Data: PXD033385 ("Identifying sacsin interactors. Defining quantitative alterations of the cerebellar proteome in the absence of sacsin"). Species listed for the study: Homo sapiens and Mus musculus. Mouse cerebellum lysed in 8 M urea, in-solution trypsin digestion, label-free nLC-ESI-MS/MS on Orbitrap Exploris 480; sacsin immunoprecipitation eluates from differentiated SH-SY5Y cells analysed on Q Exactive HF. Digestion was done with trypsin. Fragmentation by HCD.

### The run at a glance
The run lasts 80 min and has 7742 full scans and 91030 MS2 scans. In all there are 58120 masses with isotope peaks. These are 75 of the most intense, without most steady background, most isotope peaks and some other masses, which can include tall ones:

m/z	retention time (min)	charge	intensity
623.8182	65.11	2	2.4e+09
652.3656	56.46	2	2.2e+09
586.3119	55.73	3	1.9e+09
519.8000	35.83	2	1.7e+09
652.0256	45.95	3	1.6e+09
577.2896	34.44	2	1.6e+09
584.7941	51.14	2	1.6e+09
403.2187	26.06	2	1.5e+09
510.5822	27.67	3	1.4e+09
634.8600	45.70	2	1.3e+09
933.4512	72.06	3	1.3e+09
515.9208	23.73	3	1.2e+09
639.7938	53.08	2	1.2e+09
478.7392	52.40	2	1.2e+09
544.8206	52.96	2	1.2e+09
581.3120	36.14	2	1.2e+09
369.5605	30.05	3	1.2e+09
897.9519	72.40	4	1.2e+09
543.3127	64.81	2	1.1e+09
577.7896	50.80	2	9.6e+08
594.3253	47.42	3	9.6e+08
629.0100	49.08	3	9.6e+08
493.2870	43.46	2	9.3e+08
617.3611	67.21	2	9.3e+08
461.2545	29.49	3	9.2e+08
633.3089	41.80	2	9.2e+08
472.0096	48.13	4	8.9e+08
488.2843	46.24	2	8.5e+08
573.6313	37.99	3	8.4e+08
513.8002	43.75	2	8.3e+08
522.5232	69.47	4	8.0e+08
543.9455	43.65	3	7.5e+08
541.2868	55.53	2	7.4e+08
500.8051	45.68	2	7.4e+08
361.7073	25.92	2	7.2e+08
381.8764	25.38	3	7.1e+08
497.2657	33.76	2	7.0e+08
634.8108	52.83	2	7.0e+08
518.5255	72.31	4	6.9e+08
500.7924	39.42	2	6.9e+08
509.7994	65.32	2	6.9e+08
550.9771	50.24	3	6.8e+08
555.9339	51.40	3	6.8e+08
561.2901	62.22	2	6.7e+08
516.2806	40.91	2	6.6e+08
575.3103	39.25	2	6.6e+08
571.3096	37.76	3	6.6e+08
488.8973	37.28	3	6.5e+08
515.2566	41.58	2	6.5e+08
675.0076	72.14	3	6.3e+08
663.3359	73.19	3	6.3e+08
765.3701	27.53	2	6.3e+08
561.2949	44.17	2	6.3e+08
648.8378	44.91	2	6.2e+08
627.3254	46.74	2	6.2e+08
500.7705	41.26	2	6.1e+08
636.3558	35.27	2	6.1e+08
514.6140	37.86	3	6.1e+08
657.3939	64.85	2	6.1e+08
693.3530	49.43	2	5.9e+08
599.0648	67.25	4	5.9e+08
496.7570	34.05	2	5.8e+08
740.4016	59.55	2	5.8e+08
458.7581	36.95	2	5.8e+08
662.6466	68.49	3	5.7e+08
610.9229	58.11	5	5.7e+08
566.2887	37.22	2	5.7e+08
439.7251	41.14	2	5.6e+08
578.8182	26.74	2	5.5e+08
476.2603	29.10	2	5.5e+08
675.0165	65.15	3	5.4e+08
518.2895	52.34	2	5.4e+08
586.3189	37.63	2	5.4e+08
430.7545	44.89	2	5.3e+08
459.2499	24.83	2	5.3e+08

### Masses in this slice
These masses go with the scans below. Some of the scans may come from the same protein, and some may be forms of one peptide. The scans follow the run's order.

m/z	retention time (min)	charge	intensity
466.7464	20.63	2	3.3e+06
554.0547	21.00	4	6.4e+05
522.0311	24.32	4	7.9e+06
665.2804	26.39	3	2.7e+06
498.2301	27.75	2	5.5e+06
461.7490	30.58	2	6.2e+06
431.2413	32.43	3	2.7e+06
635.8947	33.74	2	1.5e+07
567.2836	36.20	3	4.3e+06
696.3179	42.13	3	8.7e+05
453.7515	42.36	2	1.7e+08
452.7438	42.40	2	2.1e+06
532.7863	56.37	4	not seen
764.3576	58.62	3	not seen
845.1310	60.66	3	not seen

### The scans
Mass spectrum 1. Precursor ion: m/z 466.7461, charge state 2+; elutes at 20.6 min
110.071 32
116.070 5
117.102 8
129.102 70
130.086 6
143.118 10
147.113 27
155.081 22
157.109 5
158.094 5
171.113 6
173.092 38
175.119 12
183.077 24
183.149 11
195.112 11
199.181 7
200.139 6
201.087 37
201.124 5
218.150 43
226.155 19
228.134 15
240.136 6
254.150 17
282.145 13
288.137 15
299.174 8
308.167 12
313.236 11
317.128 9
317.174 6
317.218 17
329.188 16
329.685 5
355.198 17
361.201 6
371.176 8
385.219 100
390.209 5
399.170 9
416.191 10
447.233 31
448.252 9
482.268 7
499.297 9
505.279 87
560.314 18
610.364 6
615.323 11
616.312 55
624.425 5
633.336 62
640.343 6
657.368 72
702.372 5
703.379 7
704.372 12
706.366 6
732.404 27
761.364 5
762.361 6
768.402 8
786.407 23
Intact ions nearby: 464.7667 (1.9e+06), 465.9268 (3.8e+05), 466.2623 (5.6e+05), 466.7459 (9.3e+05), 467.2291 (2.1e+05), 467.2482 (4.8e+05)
Putative peptide: EAVQGMVAK
Probability: 0.99
Peak labels:
147.113: y1
218.150: y2
317.218: y3
448.252: y4
505.279: y5
633.336: y6
317.174: y6++
732.404: y7
201.087: b2
129.102: y1-H2O
130.086: y1-NH3
200.139: y2-H2O
201.124: y2-NH3
616.312: y6-NH3
786.407: y8-NH3
183.077: b2-H2O
282.145: b3-H2O
173.092: a2
143.118: internal AV-CO
171.113: internal AV
228.134: internal VQ
288.137: internal GMV
317.128: internal QGM
Likely also present: RLDPKEPLGSQR (3+, m/z 465.93): y1 175.119, b3 385.219, y3 390.209, y4 447.233, b4 482.268, y5 560.314, b5 610.364, y6 657.368

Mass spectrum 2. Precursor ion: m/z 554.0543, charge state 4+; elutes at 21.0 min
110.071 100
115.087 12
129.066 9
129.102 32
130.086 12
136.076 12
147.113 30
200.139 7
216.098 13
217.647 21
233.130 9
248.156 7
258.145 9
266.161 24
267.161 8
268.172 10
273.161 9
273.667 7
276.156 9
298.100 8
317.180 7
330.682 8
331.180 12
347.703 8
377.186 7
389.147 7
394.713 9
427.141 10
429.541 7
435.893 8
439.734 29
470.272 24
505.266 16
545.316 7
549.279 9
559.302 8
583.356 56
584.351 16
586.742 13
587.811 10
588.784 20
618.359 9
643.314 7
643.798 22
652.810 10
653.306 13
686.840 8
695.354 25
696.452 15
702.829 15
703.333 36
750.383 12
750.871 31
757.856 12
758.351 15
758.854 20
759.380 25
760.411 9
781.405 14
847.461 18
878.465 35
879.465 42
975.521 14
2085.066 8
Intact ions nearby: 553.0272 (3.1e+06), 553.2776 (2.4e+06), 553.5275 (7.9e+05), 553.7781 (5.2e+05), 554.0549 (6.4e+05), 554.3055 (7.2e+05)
Putative peptide: KAAAQLLQSQAQQSGAQQTKK
Probability: 0.99
Peak labels:
147.113: y1
847.461: y8
975.521: y9
587.811: y11++
695.354: y13++
759.380: y14++
200.139: b2
470.272: b5
583.356: b6
129.102: y1-H2O
130.086: y1-NH3
686.840: y13-NH3++
750.383: y14-H2O++
750.871: y14-NH3++
216.098: internal SGA

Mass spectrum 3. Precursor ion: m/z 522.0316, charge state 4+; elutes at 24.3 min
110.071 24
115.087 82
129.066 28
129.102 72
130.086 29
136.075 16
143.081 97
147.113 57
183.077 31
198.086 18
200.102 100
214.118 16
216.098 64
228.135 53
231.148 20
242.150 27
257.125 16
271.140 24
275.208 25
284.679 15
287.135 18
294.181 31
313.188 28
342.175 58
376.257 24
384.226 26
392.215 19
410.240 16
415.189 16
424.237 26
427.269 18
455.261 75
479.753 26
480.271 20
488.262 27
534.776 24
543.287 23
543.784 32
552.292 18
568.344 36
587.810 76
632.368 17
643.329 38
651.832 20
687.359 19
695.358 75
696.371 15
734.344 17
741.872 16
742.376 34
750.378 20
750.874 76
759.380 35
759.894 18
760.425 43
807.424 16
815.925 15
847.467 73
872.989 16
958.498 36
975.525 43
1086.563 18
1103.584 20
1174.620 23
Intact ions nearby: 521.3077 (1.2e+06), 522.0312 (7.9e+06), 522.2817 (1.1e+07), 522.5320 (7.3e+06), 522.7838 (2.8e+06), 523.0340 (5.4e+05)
Compared with scan 2, the neutral mass is about 128.09 Da lighter. The peaks in common include that scan's y1, y8, y9, y11++, y13++ and y14++. Moved by the same mass: scan 2's b5 to 342.175 (b4 here), b6 to 455.261 (b5 here).
Putative peptide: AAAQLLQSQAQQSGAQQTKK
Probability: 0.99
Peak labels:
147.113: y1
275.208: y2
376.257: y3
632.368: y5
760.425: y7
847.467: y8
424.237: y8++
975.525: y9
488.262: y9++
1103.584: y10
552.292: y10++
1174.620: y11
587.810: y11++
392.215: y11+++
651.832: y12++
695.358: y13++
759.380: y14++
815.925: y15++
143.081: b2
214.118: b3
342.175: b4
455.261: b5
568.344: b6
129.102: y1-H2O
130.086: y1-NH3
958.498: y9-NH3
479.753: y9-NH3++
1086.563: y10-NH3
543.287: y10-H2O++
543.784: y10-NH3++
643.329: y12-NH3++
750.378: y14-H2O++
750.874: y14-NH3++
807.424: y15-NH3++
115.087: a2
427.269: a5
129.066: internal GA
198.086: internal QS-H2O
200.102: internal AQ
216.098: internal QS
242.150: internal QL
257.125: internal QQ
271.140: internal AAQ
287.135: internal SQA
313.188: internal AQL
384.226: internal AAQL

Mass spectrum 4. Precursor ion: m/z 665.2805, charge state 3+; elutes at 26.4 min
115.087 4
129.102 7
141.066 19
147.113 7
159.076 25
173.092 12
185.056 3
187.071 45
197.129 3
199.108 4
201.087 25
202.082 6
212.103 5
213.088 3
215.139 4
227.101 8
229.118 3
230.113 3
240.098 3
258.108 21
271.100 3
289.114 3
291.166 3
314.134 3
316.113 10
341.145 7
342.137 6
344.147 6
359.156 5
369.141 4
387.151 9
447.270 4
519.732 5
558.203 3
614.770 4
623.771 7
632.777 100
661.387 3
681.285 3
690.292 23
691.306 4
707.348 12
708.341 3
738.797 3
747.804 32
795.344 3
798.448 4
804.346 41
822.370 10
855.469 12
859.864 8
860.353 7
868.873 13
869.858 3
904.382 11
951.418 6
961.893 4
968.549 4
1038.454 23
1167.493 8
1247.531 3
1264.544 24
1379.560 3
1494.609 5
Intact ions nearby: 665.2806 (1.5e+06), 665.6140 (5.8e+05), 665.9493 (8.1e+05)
Putative peptide: ADAELDDPESEDMERGSK
Probability: 0.99
Peak labels:
147.113: y1
291.166: y3
447.270: y4
707.348: y6
822.370: y7
951.418: y8
1038.454: y9
519.732: y9++
1167.493: y10
1264.544: y11
632.777: y11++
1379.560: y12
690.292: y12++
1494.609: y13
747.804: y13++
804.346: y14++
868.873: y15++
904.382: y16++
961.893: y17++
187.071: b2
258.108: b3
387.151: b4
129.102: y1-H2O
1247.531: y11-NH3
623.771: y11-H2O++
681.285: y12-H2O++
738.797: y13-H2O++
795.344: y14-H2O++
859.864: y15-H2O++
860.353: y15-NH3++
240.098: b3-H2O
369.141: b4-H2O
159.076: a2
230.113: a3
359.156: a4
173.092: internal AE-CO
199.108: internal PE-CO
201.087: internal AE
213.088: internal DP
227.101: internal PE
229.118: internal LD
314.134: internal PES
316.113: internal DAE
344.147: internal LDD
558.203: internal PESED

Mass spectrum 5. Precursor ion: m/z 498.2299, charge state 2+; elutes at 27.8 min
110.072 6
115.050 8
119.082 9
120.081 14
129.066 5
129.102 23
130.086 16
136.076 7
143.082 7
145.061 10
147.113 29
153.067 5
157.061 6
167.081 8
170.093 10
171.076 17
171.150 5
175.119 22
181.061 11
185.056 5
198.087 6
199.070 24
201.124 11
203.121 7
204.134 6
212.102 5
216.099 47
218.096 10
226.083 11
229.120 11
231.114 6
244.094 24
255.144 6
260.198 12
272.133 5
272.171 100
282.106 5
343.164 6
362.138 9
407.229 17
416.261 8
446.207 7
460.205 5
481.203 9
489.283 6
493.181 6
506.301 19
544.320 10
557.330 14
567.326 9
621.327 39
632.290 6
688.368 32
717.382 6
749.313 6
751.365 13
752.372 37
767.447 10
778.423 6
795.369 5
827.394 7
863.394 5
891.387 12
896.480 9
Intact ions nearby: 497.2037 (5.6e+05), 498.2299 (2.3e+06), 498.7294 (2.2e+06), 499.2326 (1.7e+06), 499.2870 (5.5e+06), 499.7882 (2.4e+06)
Putative peptide: NEMDVM(+15.99)IK
Probability: 0.99
Peak labels:
147.113: y1
260.198: y2
407.229: y3
506.301: y4
621.327: y5
752.372: y6
244.094: b2
129.102: y1-H2O
130.086: y1-NH3
557.330: y5-CH4SO
688.368: y6-CH4SO
863.394: y7-H2O
226.083: b2-H2O
216.099: a2
362.138: internal DVM(+15.99)
493.181: internal MDVM(+15.99)

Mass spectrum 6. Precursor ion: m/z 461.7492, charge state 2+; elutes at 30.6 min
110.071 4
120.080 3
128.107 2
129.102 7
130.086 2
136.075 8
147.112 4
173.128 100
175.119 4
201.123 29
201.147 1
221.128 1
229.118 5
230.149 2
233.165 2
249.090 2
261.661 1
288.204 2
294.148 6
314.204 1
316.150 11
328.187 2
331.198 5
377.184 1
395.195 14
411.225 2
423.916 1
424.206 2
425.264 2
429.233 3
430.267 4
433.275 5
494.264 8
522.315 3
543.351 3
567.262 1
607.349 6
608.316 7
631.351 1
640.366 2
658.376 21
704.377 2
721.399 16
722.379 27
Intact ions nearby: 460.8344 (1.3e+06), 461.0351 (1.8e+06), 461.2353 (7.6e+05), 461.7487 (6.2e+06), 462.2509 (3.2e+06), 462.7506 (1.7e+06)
Putative peptide: SLDLVTM(+15.99)K
Probability: 0.99
Peak labels:
147.112: y1
294.148: y2
395.195: y3
494.264: y4
607.349: y5
722.379: y6
201.123: b2
316.150: b3
429.233: b4
129.102: y1-H2O
130.086: y1-NH3
230.149: y2-CH4SO
331.198: y3-CH4SO
377.184: y3-H2O
430.267: y4-CH4SO
543.351: y5-CH4SO
658.376: y6-CH4SO
411.225: b4-H2O
173.128: a2
229.118: internal LD
249.090: internal TM(+15.99)
328.187: internal DLV

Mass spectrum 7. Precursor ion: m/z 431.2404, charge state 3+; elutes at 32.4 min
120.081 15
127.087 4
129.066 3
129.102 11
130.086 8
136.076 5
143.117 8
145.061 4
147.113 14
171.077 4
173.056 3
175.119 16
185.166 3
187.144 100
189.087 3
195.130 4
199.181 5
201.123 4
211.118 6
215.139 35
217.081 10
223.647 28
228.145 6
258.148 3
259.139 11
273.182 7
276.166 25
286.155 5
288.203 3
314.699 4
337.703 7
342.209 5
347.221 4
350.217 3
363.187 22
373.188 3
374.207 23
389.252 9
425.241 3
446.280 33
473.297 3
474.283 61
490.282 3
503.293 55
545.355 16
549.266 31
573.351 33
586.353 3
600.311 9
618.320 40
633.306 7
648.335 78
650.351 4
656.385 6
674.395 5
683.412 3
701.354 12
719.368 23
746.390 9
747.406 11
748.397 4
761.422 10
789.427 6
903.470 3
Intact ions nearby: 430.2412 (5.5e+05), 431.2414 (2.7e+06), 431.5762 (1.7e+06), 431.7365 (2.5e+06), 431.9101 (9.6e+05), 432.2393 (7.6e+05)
Putative peptide: ARFVVTDGGITR
Probability: 0.99
Peak labels:
175.119: y1
276.166: y2
389.252: y3
195.130: y3++
503.293: y5
618.320: y6
719.368: y7
228.145: b2
474.283: b4
573.351: b5
674.395: b6
337.703: b6++
789.427: b7
903.470: b9
259.139: y2-NH3
600.311: y6-H2O
701.354: y7-H2O
211.118: b2-NH3
656.385: b6-H2O
347.221: a3
545.355: a5
425.241: p-H2O+++
145.061: internal DG-CO
173.056: internal DG
187.144: internal IT-CO
189.087: internal TD-CO
201.123: internal VT
215.139: internal IT
217.081: internal TD
120.081: imm(F)

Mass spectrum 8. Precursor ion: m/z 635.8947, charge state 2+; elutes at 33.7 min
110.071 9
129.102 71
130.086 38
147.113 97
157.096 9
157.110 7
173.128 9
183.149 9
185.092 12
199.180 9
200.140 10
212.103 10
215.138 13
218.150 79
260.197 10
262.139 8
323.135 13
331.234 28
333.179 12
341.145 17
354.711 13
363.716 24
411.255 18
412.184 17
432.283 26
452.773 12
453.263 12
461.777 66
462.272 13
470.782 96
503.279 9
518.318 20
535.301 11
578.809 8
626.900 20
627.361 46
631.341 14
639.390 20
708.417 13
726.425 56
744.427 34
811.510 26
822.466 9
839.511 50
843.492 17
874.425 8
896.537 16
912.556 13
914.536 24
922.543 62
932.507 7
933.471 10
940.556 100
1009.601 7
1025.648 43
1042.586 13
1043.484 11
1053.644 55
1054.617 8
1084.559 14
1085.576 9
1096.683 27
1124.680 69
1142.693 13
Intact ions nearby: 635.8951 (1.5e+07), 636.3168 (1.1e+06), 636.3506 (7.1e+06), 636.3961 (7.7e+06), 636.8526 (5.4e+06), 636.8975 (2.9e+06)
Putative peptide: RIIAANSITLAK
Probability: 0.99
Peak labels:
147.113: y1
218.150: y2
331.234: y3
432.283: y4
639.390: b6
726.425: b7
363.716: b7++
839.511: b8
940.556: b9
470.782: b9++
1053.644: b10
1124.680: b11
129.102: y1-H2O
130.086: y1-NH3
200.140: y2-H2O
708.417: b7-H2O
354.711: b7-H2O++
411.255: b8-H2O++
922.543: b9-H2O
461.777: b9-H2O++
462.272: b9-NH3++
518.318: b10-H2O++
811.510: a8
912.556: a9
1025.648: a10
1096.683: a11
215.138: internal IT

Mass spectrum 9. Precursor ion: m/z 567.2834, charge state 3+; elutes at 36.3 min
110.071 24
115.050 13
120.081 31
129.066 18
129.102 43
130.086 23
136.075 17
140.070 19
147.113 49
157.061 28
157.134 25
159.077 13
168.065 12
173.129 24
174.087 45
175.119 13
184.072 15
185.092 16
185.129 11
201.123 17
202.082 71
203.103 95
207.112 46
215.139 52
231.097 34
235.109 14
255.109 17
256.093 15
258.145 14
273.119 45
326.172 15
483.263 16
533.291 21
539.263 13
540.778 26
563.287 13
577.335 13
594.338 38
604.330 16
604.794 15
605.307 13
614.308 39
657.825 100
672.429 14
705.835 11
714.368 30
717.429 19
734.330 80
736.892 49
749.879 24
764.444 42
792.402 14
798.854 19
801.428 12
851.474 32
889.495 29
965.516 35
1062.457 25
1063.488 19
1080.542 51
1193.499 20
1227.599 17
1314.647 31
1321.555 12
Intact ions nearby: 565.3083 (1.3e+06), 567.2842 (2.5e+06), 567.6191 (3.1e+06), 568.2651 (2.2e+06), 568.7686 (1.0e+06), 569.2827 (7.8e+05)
Putative peptide: NSAISFDNSGIQYRK
Probability: 0.99
Peak labels:
147.113: y1
594.338: y4
764.444: y6
851.474: y7
965.516: y8
483.263: y8++
1080.542: y9
540.778: y9++
614.308: y10++
1314.647: y11
657.825: y11++
714.368: y12++
749.879: y13++
202.082: b2
273.119: b3
129.102: y1-H2O
130.086: y1-NH3
605.307: y10-H2O++
184.072: b2-H2O
255.109: b3-H2O
256.093: b3-NH3
174.087: a2
157.134: internal AI-CO
159.077: internal SA
173.129: internal IS-CO
185.129: internal AI
201.123: internal IS
207.112: internal SF-CO
235.109: internal SF
258.145: internal SGI
120.081: imm(F)
136.075: imm(Y)

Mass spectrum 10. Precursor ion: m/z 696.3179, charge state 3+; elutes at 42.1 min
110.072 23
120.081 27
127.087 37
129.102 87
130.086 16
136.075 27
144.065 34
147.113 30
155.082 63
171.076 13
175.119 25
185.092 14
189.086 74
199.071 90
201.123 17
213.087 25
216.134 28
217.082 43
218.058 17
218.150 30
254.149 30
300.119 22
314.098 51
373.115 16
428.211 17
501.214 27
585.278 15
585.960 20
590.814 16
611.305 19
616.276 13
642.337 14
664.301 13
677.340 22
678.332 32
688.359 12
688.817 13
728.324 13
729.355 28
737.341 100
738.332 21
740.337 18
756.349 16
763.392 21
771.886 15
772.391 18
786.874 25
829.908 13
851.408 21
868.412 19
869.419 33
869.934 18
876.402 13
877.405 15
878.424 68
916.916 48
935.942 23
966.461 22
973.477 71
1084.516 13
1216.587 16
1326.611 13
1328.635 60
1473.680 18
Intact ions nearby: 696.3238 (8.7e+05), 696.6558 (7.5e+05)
Putative peptide: DTDPDSKP(+15.99)FSLQETYEAK
Probability: 0.25
Peak labels:
147.113: y1
218.150: y2
611.305: y5
740.337: y6
868.412: y7
1328.635: y11
772.391: y13++
829.908: y14++
878.424: y15++
935.942: y16++
217.082: b2
129.102: y1-H2O
130.086: y1-NH3
201.123: y2-NH3
763.392: y13-H2O++
869.419: y15-H2O++
199.071: b2-H2O
314.098: b3-H2O
501.214: b9-H2O++
189.086: a2
300.119: internal PDS
428.211: internal PDSK
120.081: imm(F)
136.075: imm(Y)

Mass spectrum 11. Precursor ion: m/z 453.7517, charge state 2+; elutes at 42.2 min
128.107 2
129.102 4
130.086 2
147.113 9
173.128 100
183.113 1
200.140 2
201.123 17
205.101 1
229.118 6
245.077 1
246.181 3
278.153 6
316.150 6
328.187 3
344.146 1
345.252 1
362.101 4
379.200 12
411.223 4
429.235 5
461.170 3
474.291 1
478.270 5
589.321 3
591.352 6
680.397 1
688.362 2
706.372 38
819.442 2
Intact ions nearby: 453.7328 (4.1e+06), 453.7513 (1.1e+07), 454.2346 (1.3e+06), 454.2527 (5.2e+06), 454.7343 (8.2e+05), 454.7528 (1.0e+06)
Relative to scan 6, the neutral mass is about 15.99 Da lighter. Shared peaks include that scan's b2, b3, b4 and y1. Shifted by that mass: that scan's y2 to 278.153, y3 to 379.200, y4 to 478.270, y5 to 591.352.
Putative peptide: SLDLVTMK
Probability: 0.99
Peak labels:
147.113: y1
278.153: y2
379.200: y3
478.270: y4
591.352: y5
201.123: b2
316.150: b3
429.235: b4
129.102: y1-H2O
130.086: y1-NH3
183.113: b2-H2O
411.223: b4-H2O
173.128: a2
229.118: internal LD
328.187: internal DLV

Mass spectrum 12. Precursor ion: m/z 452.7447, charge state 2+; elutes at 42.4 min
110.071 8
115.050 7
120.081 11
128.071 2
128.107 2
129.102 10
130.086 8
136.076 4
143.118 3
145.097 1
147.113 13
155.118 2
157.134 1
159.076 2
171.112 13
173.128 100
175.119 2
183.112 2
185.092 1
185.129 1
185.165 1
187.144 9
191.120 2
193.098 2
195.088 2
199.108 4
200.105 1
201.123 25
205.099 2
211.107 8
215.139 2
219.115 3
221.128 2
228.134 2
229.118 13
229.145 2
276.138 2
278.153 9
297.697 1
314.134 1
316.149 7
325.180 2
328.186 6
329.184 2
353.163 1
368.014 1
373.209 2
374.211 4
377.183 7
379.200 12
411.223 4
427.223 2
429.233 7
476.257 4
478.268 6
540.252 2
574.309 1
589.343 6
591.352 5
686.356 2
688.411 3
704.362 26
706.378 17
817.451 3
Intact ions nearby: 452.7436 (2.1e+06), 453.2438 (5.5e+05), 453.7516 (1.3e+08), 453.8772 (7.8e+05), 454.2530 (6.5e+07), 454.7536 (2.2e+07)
Compared with scan 6, the neutral mass is about 18.01 Da lighter. Recurring here: that scan's b2, b3, b4 and y1. Moved by the same mass: scan 6's y3 to 377.183, y4 to 476.257, y5 to 589.343, y6 to 704.362.
Putative peptide: SLDLVT(-18.01)M(+15.99)K
Probability: 0.90
Peak labels:
147.113: y1
377.183: y3
476.257: y4
589.343: y5
704.362: y6
817.451: y7
201.123: b2
316.149: b3
429.233: b4
129.102: y1-H2O
130.086: y1-NH3
276.138: y2-H2O
686.356: y6-H2O
183.112: b2-H2O
411.223: b4-H2O
173.128: a2
229.118: internal LD
328.186: internal DLV

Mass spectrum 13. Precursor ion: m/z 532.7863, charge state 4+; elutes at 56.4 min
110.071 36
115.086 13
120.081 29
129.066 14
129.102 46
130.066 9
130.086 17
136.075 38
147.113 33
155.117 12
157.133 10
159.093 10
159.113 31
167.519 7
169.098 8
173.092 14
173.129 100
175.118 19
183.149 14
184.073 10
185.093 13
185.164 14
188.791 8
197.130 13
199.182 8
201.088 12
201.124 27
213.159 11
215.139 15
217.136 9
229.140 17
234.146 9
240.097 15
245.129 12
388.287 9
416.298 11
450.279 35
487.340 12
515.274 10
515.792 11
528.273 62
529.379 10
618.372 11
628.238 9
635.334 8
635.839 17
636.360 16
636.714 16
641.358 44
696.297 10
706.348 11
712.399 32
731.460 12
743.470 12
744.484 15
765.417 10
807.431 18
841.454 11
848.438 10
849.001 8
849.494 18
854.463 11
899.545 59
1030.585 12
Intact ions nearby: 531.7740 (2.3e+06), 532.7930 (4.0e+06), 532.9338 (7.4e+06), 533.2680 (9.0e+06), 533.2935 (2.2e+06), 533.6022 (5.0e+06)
Putative peptide: REIEIAEQEMPALMALRK
Probability: 0.99
Peak labels:
147.113: y1
416.298: y3
487.340: y4
618.372: y5
731.460: y6
899.545: y8
450.279: y8++
1030.585: y9
515.792: y9++
528.273: b4
641.358: b5
712.399: b6
841.454: b7
129.102: y1-H2O
130.086: y1-NH3
635.334: y11-H2O++
635.839: y11-NH3++

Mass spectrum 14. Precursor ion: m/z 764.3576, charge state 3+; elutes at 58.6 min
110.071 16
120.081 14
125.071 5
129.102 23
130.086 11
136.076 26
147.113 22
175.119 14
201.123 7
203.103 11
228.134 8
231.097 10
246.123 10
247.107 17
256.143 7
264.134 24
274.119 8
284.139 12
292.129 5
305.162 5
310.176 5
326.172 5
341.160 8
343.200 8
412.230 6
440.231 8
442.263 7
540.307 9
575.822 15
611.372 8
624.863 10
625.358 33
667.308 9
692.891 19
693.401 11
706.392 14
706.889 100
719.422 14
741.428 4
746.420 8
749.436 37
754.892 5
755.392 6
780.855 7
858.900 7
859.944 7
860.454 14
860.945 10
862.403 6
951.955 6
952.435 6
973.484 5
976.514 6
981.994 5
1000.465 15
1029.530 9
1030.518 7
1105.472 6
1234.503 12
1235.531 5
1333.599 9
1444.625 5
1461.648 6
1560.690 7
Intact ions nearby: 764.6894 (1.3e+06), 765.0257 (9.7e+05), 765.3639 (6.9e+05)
Putative peptide: QYPWGVVQVENENHCDFVK
Probability: 0.99
Peak labels:
147.113: y1
862.403: y7
1105.472: y9
1234.503: y10
1333.599: y11
667.308: y11++
1461.648: y12
1560.690: y13
780.855: y13++
858.900: y15++
951.955: y16++
1000.465: y17++
292.129: b2
129.102: y1-H2O
130.086: y1-NH3
1444.625: y12-NH3
274.119: b2-H2O
264.134: a2
341.160: internal PWG
440.231: internal PWGV
110.071: imm(H)
120.081: imm(F)
136.076: imm(Y)

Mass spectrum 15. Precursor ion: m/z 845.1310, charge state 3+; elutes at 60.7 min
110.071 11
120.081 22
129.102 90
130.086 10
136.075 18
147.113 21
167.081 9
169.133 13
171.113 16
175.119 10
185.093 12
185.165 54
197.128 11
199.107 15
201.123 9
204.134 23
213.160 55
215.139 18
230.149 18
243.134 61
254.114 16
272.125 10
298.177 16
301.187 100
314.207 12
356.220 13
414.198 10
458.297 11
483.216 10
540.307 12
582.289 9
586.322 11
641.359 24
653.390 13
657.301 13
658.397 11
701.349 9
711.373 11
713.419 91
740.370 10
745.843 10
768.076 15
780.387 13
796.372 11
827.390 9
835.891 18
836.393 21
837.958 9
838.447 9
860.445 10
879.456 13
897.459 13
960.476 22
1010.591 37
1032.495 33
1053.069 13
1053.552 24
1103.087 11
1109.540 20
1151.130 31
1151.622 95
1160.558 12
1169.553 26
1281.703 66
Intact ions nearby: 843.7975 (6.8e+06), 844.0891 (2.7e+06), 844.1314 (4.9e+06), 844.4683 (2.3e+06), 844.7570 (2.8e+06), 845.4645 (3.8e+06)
Putative peptide: IEIPVTPTSQSVPSSPSIPGTPTLK
Probability: 0.90
Peak labels:
147.113: y1
458.297: y4
713.419: y7
1010.591: y10
1281.703: y13
641.359: y13++
243.134: b2
356.220: b3
653.390: b6
129.102: y1-H2O
130.086: y1-NH3
540.307: y11-H2O++
215.139: a2
254.114: internal PSS-H2O
272.125: internal PSS
298.177: internal PVT
414.198: internal PTSQ

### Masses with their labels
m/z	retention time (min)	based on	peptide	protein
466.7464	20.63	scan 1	EAVQGMVAK	Cacna2d2
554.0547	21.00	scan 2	KAAAQLLQSQAQQSGAQQTKK	Septin11
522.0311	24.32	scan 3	AAAQLLQSQAQQSGAQQTKK	Septin11
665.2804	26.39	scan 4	ADAELDDPESEDMERGSK	Cacna2d2
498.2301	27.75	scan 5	NEMDVM(+15.99)IK	Impa1
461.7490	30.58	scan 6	SLDLVTM(+15.99)K	Septin11 (or a close relative)
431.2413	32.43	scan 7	ARFVVTDGGITR	Cacna2d1
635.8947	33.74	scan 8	RIIAANSITLAK	Impa1
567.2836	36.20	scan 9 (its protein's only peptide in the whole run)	NSAISFDNSGIQYRK	Gabrb3 (rests on one peptide)
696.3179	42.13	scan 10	DTDPDSKP(+15.99)FSLQETYEAK (only a guess)	Septin11 (or a close relative), if the peptide is right
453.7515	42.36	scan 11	SLDLVTMK	Septin11 (or a close relative)
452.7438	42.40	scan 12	SLDLVT(-18.01)M(+15.99)K	Septin11 (or a close relative)
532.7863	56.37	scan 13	REIEIAEQEMPALMALRK	Ahcyl2
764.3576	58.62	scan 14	QYPWGVVQVENENHCDFVK	Septin11 (or a close relative)
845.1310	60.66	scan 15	IEIPVTPTSQSVPSSPSIPGTPTLK	Pcif1

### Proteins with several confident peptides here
- Scans 1 and 4: 2 peptides of Voltage-dependent calcium channel subunit alpha-2/delta-2 (Cacna2d2, Q6PHS9). These scans cover residues 169-186 and 361-369 of its 1154 residues.
- Scans 2, 3, 6, 11, 12 and 14: 4 peptides of Septin-11 (Septin11, Q8C1B7). These scans cover residues 163-170, 254-272 and 399-419 of its 431 residues. 2 of the peptides could also come from a close relative. Scan 10 may belong here too.
- Scans 5 and 8: 2 peptides of Inositol monophosphatase 1 (Impa1, O55023). These scans cover residues 29-36 and 249-260 of its 277 residues.